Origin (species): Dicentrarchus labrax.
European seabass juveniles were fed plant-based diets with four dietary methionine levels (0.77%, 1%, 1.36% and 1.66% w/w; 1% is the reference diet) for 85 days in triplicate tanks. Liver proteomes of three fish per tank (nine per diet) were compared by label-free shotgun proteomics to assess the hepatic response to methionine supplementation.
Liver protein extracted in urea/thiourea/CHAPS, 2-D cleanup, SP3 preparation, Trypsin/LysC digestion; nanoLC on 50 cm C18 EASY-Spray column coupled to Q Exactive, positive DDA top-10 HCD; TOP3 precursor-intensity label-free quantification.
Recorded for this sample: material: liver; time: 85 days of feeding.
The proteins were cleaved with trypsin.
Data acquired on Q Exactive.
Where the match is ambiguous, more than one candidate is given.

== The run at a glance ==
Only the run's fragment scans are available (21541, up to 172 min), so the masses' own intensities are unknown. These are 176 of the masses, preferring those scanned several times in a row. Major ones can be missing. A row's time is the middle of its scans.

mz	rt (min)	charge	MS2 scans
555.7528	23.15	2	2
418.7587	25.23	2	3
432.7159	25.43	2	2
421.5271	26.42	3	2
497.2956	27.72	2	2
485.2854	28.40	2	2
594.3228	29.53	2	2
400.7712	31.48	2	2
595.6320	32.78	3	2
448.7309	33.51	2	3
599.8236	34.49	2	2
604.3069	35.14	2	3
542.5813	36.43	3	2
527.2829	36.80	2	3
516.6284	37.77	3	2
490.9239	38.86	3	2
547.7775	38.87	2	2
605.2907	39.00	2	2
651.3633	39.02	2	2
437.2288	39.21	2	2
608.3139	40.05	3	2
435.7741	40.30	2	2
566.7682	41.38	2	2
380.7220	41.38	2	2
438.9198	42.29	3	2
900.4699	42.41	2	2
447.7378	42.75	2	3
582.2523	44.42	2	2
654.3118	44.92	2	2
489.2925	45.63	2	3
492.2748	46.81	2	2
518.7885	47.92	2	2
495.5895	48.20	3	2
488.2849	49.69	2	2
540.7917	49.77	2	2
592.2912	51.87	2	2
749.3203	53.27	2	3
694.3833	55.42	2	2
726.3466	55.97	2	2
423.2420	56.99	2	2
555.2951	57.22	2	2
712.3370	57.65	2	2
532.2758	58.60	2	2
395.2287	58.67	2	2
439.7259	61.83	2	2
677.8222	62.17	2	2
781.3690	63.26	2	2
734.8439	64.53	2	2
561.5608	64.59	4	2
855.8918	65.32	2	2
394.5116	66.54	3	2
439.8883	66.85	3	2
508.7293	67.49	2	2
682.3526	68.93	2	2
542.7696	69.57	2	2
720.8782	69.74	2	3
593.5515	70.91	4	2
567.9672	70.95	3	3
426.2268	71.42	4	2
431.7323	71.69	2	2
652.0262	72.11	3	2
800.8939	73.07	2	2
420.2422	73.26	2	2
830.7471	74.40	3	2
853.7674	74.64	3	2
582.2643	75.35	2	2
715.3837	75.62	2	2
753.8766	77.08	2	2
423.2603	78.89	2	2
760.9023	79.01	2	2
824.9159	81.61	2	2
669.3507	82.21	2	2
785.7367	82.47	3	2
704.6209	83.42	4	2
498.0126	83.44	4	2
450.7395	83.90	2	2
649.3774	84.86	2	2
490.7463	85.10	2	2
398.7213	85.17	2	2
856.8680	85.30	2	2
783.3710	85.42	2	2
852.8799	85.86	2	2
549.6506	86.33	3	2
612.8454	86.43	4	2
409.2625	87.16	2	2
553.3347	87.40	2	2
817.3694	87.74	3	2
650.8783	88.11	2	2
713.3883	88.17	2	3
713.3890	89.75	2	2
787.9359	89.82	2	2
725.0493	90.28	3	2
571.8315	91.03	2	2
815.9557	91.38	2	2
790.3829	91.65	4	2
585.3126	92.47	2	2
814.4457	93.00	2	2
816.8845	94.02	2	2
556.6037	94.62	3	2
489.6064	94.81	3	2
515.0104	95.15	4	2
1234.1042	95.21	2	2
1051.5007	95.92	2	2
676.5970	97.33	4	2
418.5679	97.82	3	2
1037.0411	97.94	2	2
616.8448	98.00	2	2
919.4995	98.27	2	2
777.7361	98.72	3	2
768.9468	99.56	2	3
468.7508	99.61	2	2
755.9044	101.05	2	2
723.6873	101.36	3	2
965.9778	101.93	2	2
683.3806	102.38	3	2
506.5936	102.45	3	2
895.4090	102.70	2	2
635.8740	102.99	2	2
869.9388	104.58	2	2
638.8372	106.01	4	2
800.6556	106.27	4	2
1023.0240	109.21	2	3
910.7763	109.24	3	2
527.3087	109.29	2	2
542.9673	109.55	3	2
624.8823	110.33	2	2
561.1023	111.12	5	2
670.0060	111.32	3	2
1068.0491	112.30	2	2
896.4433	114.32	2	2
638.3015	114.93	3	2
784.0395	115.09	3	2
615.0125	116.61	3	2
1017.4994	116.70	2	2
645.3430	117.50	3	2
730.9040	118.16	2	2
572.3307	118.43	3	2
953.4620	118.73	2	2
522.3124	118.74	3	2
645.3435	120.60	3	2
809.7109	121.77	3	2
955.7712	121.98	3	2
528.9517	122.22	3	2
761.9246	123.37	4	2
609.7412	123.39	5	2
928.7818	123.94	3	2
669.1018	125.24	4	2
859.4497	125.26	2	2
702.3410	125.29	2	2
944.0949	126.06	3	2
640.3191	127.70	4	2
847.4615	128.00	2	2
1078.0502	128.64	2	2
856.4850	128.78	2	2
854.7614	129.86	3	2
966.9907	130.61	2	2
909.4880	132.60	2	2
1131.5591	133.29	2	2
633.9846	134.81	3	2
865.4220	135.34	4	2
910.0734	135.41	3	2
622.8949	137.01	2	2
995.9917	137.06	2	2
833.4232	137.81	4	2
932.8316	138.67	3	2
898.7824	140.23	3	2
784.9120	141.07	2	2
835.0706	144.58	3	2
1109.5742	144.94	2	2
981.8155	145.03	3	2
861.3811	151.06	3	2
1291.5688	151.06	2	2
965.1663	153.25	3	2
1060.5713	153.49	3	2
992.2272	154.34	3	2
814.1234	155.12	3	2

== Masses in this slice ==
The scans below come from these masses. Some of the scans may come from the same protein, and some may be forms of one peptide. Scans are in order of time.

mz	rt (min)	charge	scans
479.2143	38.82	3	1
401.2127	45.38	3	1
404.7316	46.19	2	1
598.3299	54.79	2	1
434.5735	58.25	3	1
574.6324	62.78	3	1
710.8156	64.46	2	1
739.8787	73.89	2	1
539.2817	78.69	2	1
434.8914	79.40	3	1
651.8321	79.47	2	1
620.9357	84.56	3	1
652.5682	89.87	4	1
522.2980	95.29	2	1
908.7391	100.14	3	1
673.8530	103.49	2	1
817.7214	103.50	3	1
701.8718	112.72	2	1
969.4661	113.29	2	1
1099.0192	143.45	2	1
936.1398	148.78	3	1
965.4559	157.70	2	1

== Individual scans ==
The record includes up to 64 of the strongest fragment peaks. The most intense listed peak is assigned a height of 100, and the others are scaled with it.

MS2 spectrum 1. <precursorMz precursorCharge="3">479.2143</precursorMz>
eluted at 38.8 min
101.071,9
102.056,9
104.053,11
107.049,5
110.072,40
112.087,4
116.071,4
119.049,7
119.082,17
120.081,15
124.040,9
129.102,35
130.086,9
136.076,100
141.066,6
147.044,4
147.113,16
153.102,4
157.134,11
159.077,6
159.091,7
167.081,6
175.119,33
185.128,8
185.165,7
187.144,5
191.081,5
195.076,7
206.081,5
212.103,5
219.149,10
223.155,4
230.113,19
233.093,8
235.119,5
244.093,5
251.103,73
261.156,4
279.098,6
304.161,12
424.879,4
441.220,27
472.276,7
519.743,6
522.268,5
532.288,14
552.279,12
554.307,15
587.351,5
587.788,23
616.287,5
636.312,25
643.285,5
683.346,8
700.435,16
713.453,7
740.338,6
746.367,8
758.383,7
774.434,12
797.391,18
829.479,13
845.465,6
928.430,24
Fragment assignments: 175.119 y1+ | 304.161 y2+ | 552.279 y4+ | 616.287 y10++ | 141.066 b2-CH4SO+ | 212.103 b3-CH4SO+ | 102.056 immonium E | 104.053 immonium M | 110.072 immonium H | 112.087 immonium R-NH3 | 120.081 immonium F
Peptide call: GM(+15.99)AENDHLTFER
Probability correct: 90%
Protein: Methyltransferase type 11 domain-containing protein (A0A8P4K567)

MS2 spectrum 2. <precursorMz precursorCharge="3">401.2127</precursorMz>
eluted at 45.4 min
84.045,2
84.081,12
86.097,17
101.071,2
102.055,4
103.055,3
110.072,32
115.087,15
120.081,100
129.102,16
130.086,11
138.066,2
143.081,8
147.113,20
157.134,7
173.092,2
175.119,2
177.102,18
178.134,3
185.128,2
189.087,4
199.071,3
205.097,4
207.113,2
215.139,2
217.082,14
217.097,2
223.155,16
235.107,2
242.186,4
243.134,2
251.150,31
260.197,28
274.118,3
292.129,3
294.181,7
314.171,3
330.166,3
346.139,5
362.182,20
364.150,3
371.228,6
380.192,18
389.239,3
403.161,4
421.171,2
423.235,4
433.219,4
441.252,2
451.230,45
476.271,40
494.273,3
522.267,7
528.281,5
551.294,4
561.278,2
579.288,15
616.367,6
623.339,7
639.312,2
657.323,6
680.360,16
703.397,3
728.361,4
Fragment assignments: 147.113 y1+ | 260.197 y2+ | 389.239 y3+ | 476.271 y4+ | 623.339 y5+ | 680.360 y6+ | 251.150 b2+ | 380.192 b3+ | 451.230 b4+ | 522.267 b5+ | 579.288 b6+ | 129.102 y1-H2O+ | 130.086 y1-NH3+ | 242.186 y2-H2O+ | 371.228 y3-H2O+ | 362.182 b3-H2O+ | 433.219 b4-H2O+ | 561.278 b6-H2O+ | 223.155 a2+ | 423.235 a4+ | 494.273 a5+ | 551.294 a6+ | 115.087 AA-CO internal | 143.081 AA internal | 177.102 GF-CO internal | 189.087 SE-CO internal | 199.071 SE-H2O internal | 205.097 GF internal | 207.113 FS-CO internal | 215.139 LE-CO internal | 217.082 SE internal | 217.097 FS-H2O internal | 235.107 FS internal | 243.134 LE internal | 274.118 GFS-H2O internal | 292.129 GFS internal | 314.171 LEA internal | 330.166 SEL internal | 346.139 FSE-H2O internal | 364.150 FSE internal | 421.171 GFSE internal | 84.045 immonium E-H2O | 84.081 immonium K-NH3 | 86.097 immonium L/I | 102.055 immonium E | 110.072 immonium H | 120.081 immonium F
Peptide call: HLEAAGFSELK
Probability correct: 99%
Protein: Methyltransferase type 11 domain-containing protein (A0A8P4K567)

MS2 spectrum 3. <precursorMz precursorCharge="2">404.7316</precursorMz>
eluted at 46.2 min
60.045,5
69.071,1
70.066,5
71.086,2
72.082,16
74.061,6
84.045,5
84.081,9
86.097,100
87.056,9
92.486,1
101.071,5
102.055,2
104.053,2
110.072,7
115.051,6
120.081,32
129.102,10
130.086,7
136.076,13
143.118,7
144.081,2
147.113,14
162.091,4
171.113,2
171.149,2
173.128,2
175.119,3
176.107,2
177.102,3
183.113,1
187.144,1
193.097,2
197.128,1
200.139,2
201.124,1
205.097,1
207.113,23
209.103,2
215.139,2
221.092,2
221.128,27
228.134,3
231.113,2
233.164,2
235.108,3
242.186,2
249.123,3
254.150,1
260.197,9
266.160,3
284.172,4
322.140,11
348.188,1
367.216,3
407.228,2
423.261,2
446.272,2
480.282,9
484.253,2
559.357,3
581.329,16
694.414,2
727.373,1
Fragment assignments: 147.113 y1+ | 260.197 y2+ | 423.261 y3+ | 480.282 y4+ | 581.329 y5+ | 694.414 y6+ | 115.051 b2+ | 228.134 b3+ | 129.102 y1-H2O+ | 130.086 y1-NH3+ | 242.186 y2-H2O+ | 367.216 y7-H2O++ | 87.056 a2+ | 200.139 a3+ | 143.118 GL-CO internal | 171.113 GL internal | 187.144 LT-CO internal | 193.097 GY-CO internal | 197.128 LT-H2O internal | 215.139 LT internal | 221.092 GY internal | 322.140 TGY internal | 74.061 immonium T | 84.081 immonium K-NH3 | 86.097 immonium L/I | 136.076 immonium Y
Peptide call: GGLTGYIK
Probability correct: 99%
Protein: Signal recognition particle subunit SRP68 (srp68, A0A8C4HVI8)

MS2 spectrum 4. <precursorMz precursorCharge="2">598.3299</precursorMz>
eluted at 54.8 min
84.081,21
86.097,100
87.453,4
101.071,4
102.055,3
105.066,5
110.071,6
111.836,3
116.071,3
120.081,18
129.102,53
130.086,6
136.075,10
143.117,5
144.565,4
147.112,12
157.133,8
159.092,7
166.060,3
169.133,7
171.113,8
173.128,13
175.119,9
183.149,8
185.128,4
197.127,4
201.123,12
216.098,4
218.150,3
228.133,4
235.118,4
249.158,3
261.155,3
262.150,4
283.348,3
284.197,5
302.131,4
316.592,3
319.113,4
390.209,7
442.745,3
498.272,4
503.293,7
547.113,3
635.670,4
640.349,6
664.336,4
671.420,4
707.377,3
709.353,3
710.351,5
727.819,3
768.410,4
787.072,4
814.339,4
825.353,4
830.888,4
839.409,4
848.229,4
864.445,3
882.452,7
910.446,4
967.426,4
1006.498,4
Fragment assignments: no assignments
Peptide call: unknown

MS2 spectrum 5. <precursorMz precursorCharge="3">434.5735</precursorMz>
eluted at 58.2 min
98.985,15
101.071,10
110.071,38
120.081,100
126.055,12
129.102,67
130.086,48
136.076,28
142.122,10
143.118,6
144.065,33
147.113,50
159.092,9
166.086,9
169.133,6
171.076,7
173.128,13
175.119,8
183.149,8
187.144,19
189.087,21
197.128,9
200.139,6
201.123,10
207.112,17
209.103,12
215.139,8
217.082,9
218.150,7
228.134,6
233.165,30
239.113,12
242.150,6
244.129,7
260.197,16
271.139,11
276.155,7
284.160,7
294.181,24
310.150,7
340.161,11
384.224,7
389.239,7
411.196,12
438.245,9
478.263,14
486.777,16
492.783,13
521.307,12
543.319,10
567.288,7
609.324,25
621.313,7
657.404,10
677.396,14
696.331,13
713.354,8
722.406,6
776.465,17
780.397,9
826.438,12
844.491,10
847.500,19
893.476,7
Fragment assignments: 147.113 y1+ | 260.197 y2+ | 389.239 y3+ | 844.491 y7+ | 486.777 y8++ | 543.319 y9++ | 217.082 b2+ | 129.102 y1-H2O+ | 130.086 y1-NH3+ | 478.263 y8-NH3++ | 189.087 a2+ | 101.071 immonium Q
Peptide call: DTIQAVREELK
Probability correct: 99%
Protein: Signal recognition particle subunit SRP68 (srp68, A0A8C4HVI8)

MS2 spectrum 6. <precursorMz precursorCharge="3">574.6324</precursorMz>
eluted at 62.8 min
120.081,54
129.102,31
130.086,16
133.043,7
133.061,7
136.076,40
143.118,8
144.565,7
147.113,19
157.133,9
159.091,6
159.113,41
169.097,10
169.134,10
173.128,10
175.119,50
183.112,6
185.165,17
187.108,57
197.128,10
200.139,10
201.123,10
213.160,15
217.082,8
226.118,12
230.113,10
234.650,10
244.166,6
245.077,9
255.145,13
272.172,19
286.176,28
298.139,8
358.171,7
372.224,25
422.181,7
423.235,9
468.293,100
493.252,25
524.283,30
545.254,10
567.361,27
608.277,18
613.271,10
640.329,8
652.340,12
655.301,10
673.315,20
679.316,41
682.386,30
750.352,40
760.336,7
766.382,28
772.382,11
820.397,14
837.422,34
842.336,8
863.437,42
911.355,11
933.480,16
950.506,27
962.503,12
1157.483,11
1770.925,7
Fragment assignments: 175.119 y1+ | 423.235 y3+ | 524.283 y4+ | 652.340 y5+ | 766.382 y6+ | 837.422 y7+ | 950.506 y8+ | 187.108 b2+ | 545.254 b5+ | 673.315 b6+ | 772.382 b7+ | 820.397 y7-NH3+ | 933.480 y8-NH3+ | 169.097 b2-H2O+ | 298.139 b3-H2O+ | 655.301 b6-H2O+ | 159.113 a2+ | 358.171 TQQ internal | 120.081 immonium F
Peptide call: VSETQQVLANQTTFR
Probability correct: 99%
Protein: Protein-glutamine gamma-glutamyltransferase K (tgm1l1, A0A8C4HDP1)

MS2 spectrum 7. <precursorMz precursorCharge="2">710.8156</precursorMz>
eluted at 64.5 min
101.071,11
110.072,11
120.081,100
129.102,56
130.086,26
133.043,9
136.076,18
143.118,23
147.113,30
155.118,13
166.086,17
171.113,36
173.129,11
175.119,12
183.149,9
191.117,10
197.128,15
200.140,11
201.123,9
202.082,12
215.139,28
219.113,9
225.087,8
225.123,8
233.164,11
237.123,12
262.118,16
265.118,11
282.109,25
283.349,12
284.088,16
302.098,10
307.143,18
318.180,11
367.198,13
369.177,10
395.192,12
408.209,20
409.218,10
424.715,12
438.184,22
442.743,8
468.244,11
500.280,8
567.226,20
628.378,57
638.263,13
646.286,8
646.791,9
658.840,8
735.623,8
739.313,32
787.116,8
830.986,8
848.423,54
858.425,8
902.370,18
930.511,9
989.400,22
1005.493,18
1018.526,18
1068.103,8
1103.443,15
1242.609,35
Fragment assignments: 147.113 y1+ | 307.143 y2+ | 438.184 y3+ | 567.226 y4+ | 638.263 y5+ | 739.313 y6+ | 902.370 y7+ | 989.400 y8+ | 1103.443 y9+ | 171.113 b2+ | 318.180 b3+ | 129.102 y1-H2O+ | 130.086 y1-NH3+ | 143.118 a2+ | 120.081 immonium F | 133.043 immonium C(cam) | 136.076 immonium Y
Peptide call: VAFNSYTAEMC(+57.02)K
Probability correct: 99%
Protein: Upstream binding transcription factor (ubtf, A0A8P4KEN4)

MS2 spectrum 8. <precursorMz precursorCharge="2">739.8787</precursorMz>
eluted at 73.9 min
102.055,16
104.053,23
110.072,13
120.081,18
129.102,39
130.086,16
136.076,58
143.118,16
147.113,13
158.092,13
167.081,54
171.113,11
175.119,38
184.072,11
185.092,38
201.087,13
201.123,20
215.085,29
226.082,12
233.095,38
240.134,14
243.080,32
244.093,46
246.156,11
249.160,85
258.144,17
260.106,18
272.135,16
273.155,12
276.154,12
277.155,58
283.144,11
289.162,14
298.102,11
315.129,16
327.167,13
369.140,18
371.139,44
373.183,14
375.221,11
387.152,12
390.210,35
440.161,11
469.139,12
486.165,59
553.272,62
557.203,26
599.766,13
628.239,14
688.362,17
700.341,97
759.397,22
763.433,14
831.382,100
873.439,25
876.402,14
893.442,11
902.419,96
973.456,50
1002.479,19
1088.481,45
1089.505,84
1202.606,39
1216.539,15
Fragment assignments: 175.119 y1+ | 246.156 y2+ | 688.362 y6+ | 759.397 y7+ | 873.439 y8+ | 1002.479 y9+ | 1089.505 y10+ | 1202.606 y11+ | 277.155 b2+ | 158.092 y1-NH3+ | 902.419 b8-H2O+ | 249.160 a2+ | 315.129 ENA internal | 102.055 immonium E | 136.076 immonium Y
Peptide call: IYLSENAEELAAR
Probability correct: 99%
Protein: DCC-interacting protein 13-alpha (appl1, A0A8C4DDM4)
Looks chimeric with: EMQDAAMFYTNR/2 at m/z 738.82, with 289.162 y2+ | 390.210 y3+ | 553.272 y4+ | 700.341 y5+ | 831.382 y6+ | 973.456 y8+ | 1088.481 y9+ | 1216.539 y10+

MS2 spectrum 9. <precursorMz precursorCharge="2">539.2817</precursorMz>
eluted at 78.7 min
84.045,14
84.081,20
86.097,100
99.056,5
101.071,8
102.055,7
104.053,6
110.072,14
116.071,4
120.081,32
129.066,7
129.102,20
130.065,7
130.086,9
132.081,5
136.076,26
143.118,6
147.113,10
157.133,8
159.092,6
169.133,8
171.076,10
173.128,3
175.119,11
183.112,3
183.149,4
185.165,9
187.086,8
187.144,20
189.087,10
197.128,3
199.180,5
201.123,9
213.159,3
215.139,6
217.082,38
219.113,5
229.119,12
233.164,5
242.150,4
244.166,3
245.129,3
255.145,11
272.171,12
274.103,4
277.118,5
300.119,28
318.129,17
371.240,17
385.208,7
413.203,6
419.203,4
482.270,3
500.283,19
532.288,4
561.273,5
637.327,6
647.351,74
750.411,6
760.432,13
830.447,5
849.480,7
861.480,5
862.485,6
Fragment assignments: 175.119 y1+ | 272.171 y2+ | 371.240 y3+ | 500.283 y4+ | 647.351 y5+ | 760.432 y6+ | 861.480 y7+ | 217.082 b2+ | 318.129 b3+ | 255.145 y2-NH3+ | 482.270 y4-H2O+ | 300.119 b3-H2O+ | 413.203 b4-H2O+ | 189.087 a2+ | 169.133 VP-CO internal | 187.144 TI-CO internal | 197.128 VP internal | 201.123 EV-CO internal | 215.139 TI internal | 229.119 EV internal | 277.118 FE internal | 84.045 immonium E-H2O | 86.097 immonium L/I | 102.055 immonium E | 120.081 immonium F | 862.485 y7+ 13C
Peptide call: TDTIFEVPR
Probability correct: 99%
Protein: glucuronosyltransferase (LOC127363941, A0A8P4GFE8)

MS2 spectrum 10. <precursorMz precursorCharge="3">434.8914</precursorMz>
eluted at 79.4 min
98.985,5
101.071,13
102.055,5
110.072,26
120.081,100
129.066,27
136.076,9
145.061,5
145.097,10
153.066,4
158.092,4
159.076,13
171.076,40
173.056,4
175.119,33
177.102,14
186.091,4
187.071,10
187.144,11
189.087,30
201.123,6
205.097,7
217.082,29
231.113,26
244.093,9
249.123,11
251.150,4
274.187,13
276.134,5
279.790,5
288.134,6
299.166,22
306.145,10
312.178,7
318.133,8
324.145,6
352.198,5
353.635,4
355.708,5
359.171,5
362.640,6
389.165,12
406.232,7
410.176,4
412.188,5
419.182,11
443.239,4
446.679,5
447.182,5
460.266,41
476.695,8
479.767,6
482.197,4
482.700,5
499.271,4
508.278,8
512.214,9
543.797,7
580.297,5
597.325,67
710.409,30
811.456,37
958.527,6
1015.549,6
Fragment assignments: 175.119 y1+ | 274.187 y2+ | 460.266 y3+ | 597.325 y4+ | 299.166 y4++ | 710.409 y5+ | 355.708 y5++ | 811.456 y6+ | 406.232 y6++ | 958.527 y7+ | 479.767 y7++ | 1015.549 y8+ | 508.278 y8++ | 543.797 y9++ | 217.082 b2+ | 158.092 y1-NH3+ | 443.239 y3-NH3+ | 580.297 y4-NH3+ | 499.271 y8-H2O++ | 189.087 a2+ | 101.071 AG-CO internal | 129.066 AG internal | 159.076 DA-CO internal | 177.102 GF-CO internal | 187.071 DA internal | 205.097 GF internal | 231.113 FT-H2O internal | 244.093 DAG internal | 249.123 FT internal | 251.150 LH internal | 276.134 AGF internal | 288.134 GFT-H2O internal | 306.145 GFT internal | 324.145 HW internal | 352.198 TLH internal | 110.072 immonium H | 120.081 immonium F
Peptide call: TDAGFTLHWVR
Probability correct: 99%
Protein: Vinculin (LOC127373107, A0A8P4KPX5)

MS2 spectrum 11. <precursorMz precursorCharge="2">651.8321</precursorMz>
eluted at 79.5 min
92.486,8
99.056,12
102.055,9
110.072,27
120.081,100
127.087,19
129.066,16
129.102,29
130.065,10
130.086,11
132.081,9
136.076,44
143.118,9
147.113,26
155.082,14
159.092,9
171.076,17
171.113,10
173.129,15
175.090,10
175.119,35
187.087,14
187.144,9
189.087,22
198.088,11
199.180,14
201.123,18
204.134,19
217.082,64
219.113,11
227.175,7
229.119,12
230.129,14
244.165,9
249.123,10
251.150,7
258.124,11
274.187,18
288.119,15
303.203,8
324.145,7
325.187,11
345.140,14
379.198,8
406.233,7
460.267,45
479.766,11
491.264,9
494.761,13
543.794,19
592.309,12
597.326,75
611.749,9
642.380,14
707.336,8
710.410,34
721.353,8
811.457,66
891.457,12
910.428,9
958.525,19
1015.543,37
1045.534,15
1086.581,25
Same neutral mass as scan 10, in a different charge state and at about the same time. The peaks in common include scan 10's y4+, y5+, y6+, y6++, y7+, y7++, y8+ and y9++.
Fragment assignments: 175.119 y1+ | 274.187 y2+ | 460.267 y3+ | 597.326 y4+ | 710.410 y5+ | 811.457 y6+ | 406.233 y6++ | 958.525 y7+ | 479.766 y7++ | 1015.543 y8+ | 1086.581 y9+ | 543.794 y9++ | 217.082 b2+ | 288.119 b3+ | 345.140 b4+ | 592.309 y10-H2O++ | 189.087 a2+ | 129.066 AG internal | 249.123 FT internal | 251.150 LH internal | 324.145 HW internal | 110.072 immonium H | 120.081 immonium F | 159.092 immonium W
Peptide call: TDAGFTLHWVR
Probability correct: 99%
Protein: Vinculin (LOC127373107, A0A8P4KPX5)

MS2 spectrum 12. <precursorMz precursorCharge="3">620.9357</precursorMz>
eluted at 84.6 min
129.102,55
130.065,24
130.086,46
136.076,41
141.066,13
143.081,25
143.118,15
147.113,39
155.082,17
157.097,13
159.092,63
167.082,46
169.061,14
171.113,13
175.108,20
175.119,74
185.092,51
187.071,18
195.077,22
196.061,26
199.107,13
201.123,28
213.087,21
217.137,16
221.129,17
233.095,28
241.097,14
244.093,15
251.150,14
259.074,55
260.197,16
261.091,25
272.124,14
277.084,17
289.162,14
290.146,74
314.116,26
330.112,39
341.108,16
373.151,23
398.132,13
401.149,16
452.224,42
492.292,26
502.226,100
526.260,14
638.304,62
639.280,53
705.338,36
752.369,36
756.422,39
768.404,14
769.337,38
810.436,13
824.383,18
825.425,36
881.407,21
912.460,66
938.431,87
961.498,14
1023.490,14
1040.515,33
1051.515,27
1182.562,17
Fragment assignments: 175.119 y1+ | 290.146 y2+ | 502.226 y4+ | 639.280 y5+ | 752.369 y6+ | 881.407 y7+ | 938.431 y8+ | 1051.515 y9+ | 526.260 y9++ | 1182.562 y10+ | 277.084 b2+ | 213.087 b2-CH4SO+ | 259.074 b2-H2O+ | 330.112 b3-H2O+ | 401.149 b4-H2O+ | 272.124 AAE internal
Peptide call: EM(+15.99)AAEMMIGELHPDDR
Probability correct: 99%
Protein: Cytochrome b5 (cyb5a, A0A8C4NQ54)

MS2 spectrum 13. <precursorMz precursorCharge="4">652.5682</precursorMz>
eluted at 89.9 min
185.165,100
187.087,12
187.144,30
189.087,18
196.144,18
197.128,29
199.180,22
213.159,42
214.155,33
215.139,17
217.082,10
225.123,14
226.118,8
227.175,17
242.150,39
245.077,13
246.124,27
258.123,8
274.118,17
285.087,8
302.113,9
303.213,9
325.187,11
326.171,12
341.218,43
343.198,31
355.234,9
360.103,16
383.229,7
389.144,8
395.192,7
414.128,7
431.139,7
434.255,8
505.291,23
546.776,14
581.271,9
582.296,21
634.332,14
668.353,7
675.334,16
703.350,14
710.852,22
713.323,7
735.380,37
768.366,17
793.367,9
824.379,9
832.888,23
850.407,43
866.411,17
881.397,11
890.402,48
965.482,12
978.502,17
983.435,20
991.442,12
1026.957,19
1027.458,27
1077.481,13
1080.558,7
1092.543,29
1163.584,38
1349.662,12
Fragment assignments: 303.213 y2+ | 434.255 y3+ | 505.291 y4+ | 634.332 y5+ | 735.380 y6+ | 850.407 y7+ | 978.502 y8+ | 1092.543 y9+ | 546.776 y9++ | 1163.584 y10+ | 582.296 y10++ | 1349.662 y11+ | 675.334 y11++ | 710.852 y12++ | 768.366 y13++ | 832.888 y14++ | 890.402 y15++ | 983.435 y16++ | 1026.957 y17++ | 1077.481 y18++ | 213.159 b2+ | 341.218 b3+ | 824.379 y14-NH3++ | 881.397 y15-H2O++ | 185.165 a2+ | 187.144 LT-CO internal | 189.087 TS internal | 197.128 LT-H2O internal | 214.155 LQ-CO internal | 215.139 LT internal | 217.082 DT internal | 242.150 LQ internal | 245.077 DE internal | 246.124 SW-CO internal | 258.123 AW internal | 274.118 SW internal | 302.113 WD internal | 325.187 QLT-H2O internal | 343.198 QLT internal | 355.234 LQL internal | 360.103 DED internal | 389.144 SWD internal | 431.139 DEDA internal | 1027.458 y17++ 13C
Peptide call: VLQLTSWDEDAWANKDTEAMKR
Probability correct: 99%
Protein: Vinculin (LOC127373107, A0A8P4KPX5)

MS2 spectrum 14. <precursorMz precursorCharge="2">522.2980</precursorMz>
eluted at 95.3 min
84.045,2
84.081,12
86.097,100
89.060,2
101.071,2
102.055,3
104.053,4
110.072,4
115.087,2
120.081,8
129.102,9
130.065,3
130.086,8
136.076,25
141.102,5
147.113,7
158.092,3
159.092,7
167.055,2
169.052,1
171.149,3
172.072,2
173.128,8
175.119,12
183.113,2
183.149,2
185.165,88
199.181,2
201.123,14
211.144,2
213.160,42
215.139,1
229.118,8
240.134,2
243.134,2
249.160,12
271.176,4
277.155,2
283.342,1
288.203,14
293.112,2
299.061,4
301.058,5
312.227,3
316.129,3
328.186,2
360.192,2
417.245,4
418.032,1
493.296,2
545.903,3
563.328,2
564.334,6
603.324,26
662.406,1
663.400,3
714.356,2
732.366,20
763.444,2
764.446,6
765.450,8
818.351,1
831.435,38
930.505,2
Fragment assignments: no assignments
Peptide call: unidentified

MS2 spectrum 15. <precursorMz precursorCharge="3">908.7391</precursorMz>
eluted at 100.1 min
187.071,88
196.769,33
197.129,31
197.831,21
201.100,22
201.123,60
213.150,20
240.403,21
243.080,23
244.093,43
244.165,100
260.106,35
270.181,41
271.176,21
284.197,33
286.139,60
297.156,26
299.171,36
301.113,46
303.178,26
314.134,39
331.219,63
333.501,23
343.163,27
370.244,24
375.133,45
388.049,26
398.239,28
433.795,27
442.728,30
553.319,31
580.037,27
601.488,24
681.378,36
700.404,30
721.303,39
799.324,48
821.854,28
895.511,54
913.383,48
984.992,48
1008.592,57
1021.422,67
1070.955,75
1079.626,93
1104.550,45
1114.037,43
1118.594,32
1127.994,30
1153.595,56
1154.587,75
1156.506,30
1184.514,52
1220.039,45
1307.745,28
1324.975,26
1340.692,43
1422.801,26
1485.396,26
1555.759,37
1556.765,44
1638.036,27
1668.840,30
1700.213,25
Fragment assignments: 331.219 y2+ | 721.303 y5+ | 799.324 y13++ | 913.383 y15++ | 1021.422 y17++ | 1070.955 y18++ | 1184.514 y21++ | 1220.039 y22++ | 187.071 b2+ | 286.139 b3+ | 270.181 GLV internal | 299.171 AGGL internal | 343.163 LDN internal | 375.133 VDC(+57.02) internal
Peptide call: GEVAGGLVTDLDNC(+57.02)SVMAVDC(+57.02)DDRR
Probability correct: 90%
Protein: DCC-interacting protein 13-alpha (appl1, A0A8C4DDM4)

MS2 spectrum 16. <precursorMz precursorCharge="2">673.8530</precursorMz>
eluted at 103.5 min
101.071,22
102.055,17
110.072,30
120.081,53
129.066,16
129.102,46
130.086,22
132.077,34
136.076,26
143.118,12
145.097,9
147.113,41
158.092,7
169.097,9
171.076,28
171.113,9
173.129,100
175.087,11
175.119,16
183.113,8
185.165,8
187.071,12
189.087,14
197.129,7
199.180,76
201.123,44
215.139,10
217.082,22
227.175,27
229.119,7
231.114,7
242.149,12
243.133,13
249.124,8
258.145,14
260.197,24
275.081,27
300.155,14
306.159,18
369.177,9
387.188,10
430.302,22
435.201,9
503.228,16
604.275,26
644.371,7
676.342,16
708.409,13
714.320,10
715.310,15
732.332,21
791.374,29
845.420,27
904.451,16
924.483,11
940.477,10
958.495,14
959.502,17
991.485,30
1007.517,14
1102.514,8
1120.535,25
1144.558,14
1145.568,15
Fragment assignments: 175.119 y1+ | 306.159 y2+ | 435.201 y3+ | 676.342 y5+ | 791.374 y6+ | 904.451 y7+ | 991.485 y8+ | 1120.535 y9+ | 227.175 b2+ | 158.092 y1-NH3+ | 387.188 y6-H2O++ | 1102.514 y9-H2O+ | 199.180 a2+ | 101.071 immonium Q | 102.055 immonium E
Peptide call: LLESLDQLEMR
Probability correct: 99%
Protein: BCL2 associated athanogene 2 (bag2, A0A8P4KH66)

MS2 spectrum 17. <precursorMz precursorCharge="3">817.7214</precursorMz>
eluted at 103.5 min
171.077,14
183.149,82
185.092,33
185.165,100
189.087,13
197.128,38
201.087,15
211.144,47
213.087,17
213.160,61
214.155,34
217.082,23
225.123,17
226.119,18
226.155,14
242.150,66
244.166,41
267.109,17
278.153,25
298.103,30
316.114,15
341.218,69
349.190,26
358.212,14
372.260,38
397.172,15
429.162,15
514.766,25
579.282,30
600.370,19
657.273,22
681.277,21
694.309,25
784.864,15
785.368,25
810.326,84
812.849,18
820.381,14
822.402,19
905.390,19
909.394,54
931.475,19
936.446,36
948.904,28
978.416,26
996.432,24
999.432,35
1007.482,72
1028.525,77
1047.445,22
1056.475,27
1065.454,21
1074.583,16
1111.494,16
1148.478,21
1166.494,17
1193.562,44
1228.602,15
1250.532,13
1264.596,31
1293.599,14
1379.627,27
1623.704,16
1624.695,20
Relative to scan 13, the neutral mass is about 156.10 Da lighter. The peaks in common include that scan's b2+ and b3+. Shifted by that mass: that scan's y3+ to 278.153 (y2+ here), y4+ to 349.190 (y3+ here), y6+ to 579.282 (y5+ here), y7+ to 694.309 (y6+ here), y8+ to 822.402 (y7+ here).
Fragment assignments: 278.153 y2+ | 349.190 y3+ | 579.282 y5+ | 694.309 y6+ | 822.402 y7+ | 936.446 y8+ | 1007.482 y9+ | 1193.562 y10+ | 1264.596 y11+ | 1379.627 y12+ | 1623.704 y14+ | 905.390 y15++ | 948.904 y16++ | 999.432 y17++ | 213.160 b2+ | 341.218 b3+ | 1111.494 y19-NH3++ | 185.165 a2+ | 298.103 EDA-H2O internal | 316.114 EDA internal | 1624.695 y14+ 13C
Peptide call: VLQLTSWDEDAWANKDTEAMK
Probability correct: 99%
Protein: Vinculin (LOC127373107, A0A8P4KPX5)

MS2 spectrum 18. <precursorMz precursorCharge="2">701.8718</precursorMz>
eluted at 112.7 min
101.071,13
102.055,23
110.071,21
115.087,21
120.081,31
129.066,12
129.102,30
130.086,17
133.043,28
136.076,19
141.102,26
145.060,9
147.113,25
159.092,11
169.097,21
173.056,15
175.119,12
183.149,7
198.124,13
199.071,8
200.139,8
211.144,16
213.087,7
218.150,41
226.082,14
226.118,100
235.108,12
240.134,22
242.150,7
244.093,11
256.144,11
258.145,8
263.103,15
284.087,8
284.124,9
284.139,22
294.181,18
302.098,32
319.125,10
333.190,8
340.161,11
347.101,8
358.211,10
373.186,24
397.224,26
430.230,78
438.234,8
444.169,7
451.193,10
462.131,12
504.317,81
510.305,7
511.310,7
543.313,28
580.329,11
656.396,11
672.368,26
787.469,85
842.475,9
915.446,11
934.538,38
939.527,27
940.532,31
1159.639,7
Fragment assignments: 147.113 y1+ | 294.181 y2+ | 504.317 y4+ | 787.469 y7+ | 934.538 y8+ | 1159.639 y10+ | 580.329 y10++ | 244.093 b2+ | 129.102 y1-H2O+ | 130.086 y1-NH3+ | 226.082 b2-H2O+ | 451.193 b4-H2O+ | 102.055 a1+ | 340.161 NPQ internal | 358.211 PLF internal | 373.186 PQF internal | 101.071 immonium Q | 120.081 immonium F
Peptide call: ENPQFPSVPLFK
Probability correct: 99%
Protein: Myeloid-specific peroxidase (mpx, A0A8C4GX97)

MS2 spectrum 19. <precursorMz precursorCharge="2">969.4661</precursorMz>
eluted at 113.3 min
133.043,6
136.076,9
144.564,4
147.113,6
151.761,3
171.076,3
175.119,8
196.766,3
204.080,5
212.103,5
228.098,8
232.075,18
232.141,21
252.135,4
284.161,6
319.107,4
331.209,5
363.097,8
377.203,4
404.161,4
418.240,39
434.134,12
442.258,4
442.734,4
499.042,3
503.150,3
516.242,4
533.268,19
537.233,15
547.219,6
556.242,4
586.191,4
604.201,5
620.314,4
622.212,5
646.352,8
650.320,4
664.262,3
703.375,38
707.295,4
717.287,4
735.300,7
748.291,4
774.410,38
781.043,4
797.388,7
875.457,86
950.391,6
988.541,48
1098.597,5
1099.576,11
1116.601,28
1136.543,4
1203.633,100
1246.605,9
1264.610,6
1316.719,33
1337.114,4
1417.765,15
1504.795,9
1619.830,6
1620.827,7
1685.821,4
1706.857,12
Fragment assignments: 175.119 y1+ | 232.141 y2+ | 331.209 y3+ | 418.240 y4+ | 533.268 y5+ | 646.352 y6+ | 703.375 y7+ | 774.410 y8+ | 875.457 y9+ | 988.541 y10+ | 1116.601 y11+ | 1203.633 y12+ | 1316.719 y13+ | 1417.765 y14+ | 1504.795 y15+ | 1619.830 y16+ | 1706.857 y17+ | 232.075 b2+ | 319.107 b3+ | 434.134 b4+ | 622.212 b6+ | 735.300 b7+ | 950.391 b9+ | 516.242 y5-NH3+ | 1098.597 y11-H2O+ | 1099.576 y11-NH3+ | 503.150 b5-H2O+ | 604.201 b6-H2O+ | 717.287 b7-H2O+ | 204.080 a2+ | 363.097 C(+57.02)SD internal | 133.043 immonium C(cam) | 1620.827 y16+ 13C
Peptide call: AC(+57.02)SDSTLSQITAGLDSVGR
Probability correct: 99%
Protein: G protein subunit beta 4 (LOC127349857, A0A8P4G9J5)

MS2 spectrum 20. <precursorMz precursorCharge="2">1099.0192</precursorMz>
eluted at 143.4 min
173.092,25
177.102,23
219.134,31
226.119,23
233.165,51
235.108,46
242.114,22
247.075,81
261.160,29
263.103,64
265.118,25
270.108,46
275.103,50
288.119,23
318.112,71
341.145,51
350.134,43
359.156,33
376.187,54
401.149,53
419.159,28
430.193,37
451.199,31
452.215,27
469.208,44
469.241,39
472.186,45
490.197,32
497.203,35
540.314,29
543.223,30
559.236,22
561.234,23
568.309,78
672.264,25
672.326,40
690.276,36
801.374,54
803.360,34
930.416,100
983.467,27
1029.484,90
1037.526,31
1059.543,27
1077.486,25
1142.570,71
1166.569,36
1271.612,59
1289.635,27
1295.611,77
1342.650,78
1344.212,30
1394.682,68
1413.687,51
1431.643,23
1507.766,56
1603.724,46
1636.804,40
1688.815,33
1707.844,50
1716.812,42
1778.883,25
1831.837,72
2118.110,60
Fragment assignments: no assignments
Peptide call: unassigned

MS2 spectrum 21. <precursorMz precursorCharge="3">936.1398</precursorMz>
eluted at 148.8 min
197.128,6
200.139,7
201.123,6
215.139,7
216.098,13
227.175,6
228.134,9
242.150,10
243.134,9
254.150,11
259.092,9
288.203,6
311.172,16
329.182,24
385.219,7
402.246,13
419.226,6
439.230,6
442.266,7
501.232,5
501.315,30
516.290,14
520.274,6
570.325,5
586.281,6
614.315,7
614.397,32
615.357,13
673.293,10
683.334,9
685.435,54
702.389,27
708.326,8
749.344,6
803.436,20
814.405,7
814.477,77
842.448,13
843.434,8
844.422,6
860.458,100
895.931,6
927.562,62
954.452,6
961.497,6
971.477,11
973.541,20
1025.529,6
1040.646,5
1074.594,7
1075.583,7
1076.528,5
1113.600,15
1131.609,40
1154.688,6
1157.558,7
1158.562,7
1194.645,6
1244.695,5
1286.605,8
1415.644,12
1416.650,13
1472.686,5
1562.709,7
Fragment assignments: 516.290 y4+ | 615.357 y5+ | 702.389 y6+ | 803.436 y7+ | 860.458 y8+ | 973.541 y9+ | 1074.594 y10+ | 1131.609 y11+ | 1244.695 y12+ | 501.232 b5+ | 614.315 b6+ | 971.477 b9+ | 1157.558 b10+ | 1286.605 b11+ | 1415.644 b12+ | 1562.709 b13+ | 842.448 y8-H2O+ | 1113.600 y11-H2O+ | 954.452 b9-NH3+ | 311.172 NLT-H2O internal | 329.182 NLT internal | 419.226 FLGT internal | 1158.562 b10+ 13C | 1416.650 b12+ 13C
Peptide call: LGSENLTQQWEEFLGTIGTSVQNVR
Probability correct: 95%
Protein: DCC-interacting protein 13-alpha (appl1, A0A8C4DDM4)

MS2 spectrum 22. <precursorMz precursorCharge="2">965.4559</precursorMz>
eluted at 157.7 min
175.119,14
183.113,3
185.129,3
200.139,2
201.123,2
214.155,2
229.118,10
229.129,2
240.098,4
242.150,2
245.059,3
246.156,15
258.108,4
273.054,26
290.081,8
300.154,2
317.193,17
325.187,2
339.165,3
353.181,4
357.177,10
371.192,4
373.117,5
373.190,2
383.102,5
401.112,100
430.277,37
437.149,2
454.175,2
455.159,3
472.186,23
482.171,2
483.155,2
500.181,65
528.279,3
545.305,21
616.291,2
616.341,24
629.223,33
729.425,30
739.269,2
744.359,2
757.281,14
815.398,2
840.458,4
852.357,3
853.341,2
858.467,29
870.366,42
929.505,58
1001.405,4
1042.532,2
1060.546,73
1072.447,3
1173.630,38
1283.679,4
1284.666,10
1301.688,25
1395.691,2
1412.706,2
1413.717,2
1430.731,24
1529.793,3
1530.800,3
Fragment assignments: 175.119 y1+ | 246.156 y2+ | 317.193 y3+ | 430.277 y4+ | 545.305 y5+ | 616.341 y6+ | 729.425 y7+ | 858.467 y8+ | 929.505 y9+ | 1060.546 y10+ | 1173.630 y11+ | 1301.688 y12+ | 1430.731 y13+ | 1529.793 y14+ | 273.054 b2+ | 401.112 b3+ | 500.181 b4+ | 629.223 b5+ | 757.281 b6+ | 870.366 b7+ | 1001.405 b8+ | 1072.447 b9+ | 229.129 y2-NH3+ | 528.279 y5-NH3+ | 840.458 y8-H2O+ | 1042.532 y10-H2O+ | 1283.679 y12-H2O+ | 1284.666 y12-NH3+ | 1413.717 y13-NH3+ | 383.102 b3-H2O+ | 482.171 b4-H2O+ | 483.155 b4-NH3+ | 739.269 b6-H2O+ | 852.357 b7-H2O+ | 853.341 b7-NH3+ | 245.059 a2+ | 373.117 a3+ | 472.186 a4+ | 185.129 LA internal | 201.123 VE-CO internal | 214.155 QL-CO internal | 229.118 VE internal | 240.098 EQ-H2O internal | 242.150 QL internal | 258.108 EQ internal | 300.154 LAD internal | 339.165 EQV-H2O internal | 353.181 EQL-H2O internal | 357.177 EQV internal | 371.192 EQL internal | 373.190 QLM internal | 1530.800 y14+ 13C
Peptide call: C(+39.99)EQVEQLMAELADLAAR
Probability correct: 75%
Protein: Vinculin (LOC127373107, A0A8P4KPX5), if the peptide is right

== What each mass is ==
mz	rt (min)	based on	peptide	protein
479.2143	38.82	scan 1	GM(+15.99)AENDHLTFER	Methyltransferase type 11 domain-containing protein (A0A8P4K567)
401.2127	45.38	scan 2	HLEAAGFSELK	Methyltransferase type 11 domain-containing protein (A0A8P4K567)
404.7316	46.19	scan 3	GGLTGYIK	srp68
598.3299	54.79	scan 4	unknown	-
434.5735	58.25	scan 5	DTIQAVREELK	srp68
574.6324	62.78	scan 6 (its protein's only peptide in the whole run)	VSETQQVLANQTTFR	tgm1l1 (rests on one peptide)
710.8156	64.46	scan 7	VAFNSYTAEMC(+57.02)K	ubtf
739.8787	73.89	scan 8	IYLSENAEELAAR	appl1
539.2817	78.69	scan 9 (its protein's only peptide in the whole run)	TDTIFEVPR	glucuronosyltransferase (A0A8P4GFE8) (rests on one peptide)
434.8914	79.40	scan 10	TDAGFTLHWVR	Vinculin (A0A8P4KPX5)
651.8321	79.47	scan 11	TDAGFTLHWVR	Vinculin (A0A8P4KPX5)
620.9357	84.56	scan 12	EM(+15.99)AAEMMIGELHPDDR	cyb5a
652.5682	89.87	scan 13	VLQLTSWDEDAWANKDTEAMKR	Vinculin (A0A8P4KPX5)
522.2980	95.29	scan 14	unknown	-
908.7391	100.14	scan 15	GEVAGGLVTDLDNC(+57.02)SVMAVDC(+57.02)DDRR	appl1
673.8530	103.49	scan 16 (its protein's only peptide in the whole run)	LLESLDQLEMR	bag2 (rests on one peptide)
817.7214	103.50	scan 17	VLQLTSWDEDAWANKDTEAMK	Vinculin (A0A8P4KPX5)
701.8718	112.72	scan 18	ENPQFPSVPLFK	mpx
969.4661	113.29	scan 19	AC(+57.02)SDSTLSQITAGLDSVGR	G protein subunit beta 4 (A0A8P4G9J5)
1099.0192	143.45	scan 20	unknown	-
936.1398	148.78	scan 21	LGSENLTQQWEEFLGTIGTSVQNVR	appl1
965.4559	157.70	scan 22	C(+39.99)EQVEQLMAELADLAAR (uncertain)	Vinculin (A0A8P4KPX5), if the peptide is right

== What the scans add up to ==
- Scans 1 and 2: 2 peptides of Methyltransferase type 11 domain-containing protein (A0A8P4K567). These scans cover residues 143-154 and 244-254 of its 276 residues.
- Scans 3 and 5: 2 peptides of Signal recognition particle subunit SRP68 (srp68, A0A8C4HVI8). These scans cover residues 313-323 and 578-585 of its 592 residues.
- Scans 8, 15 and 21: 3 peptides of DCC-interacting protein 13-alpha (appl1, A0A8C4DDM4). These scans cover residues 213-237, 316-340 and 378-390 of its 708 residues.
- Scans 10, 11, 13 and 17: 3 peptides of Vinculin (LOC127373107, A0A8P4KPX5). These scans cover residues 247-268 and 1050-1060 of its 1066 residues. Scan 22 may belong here too.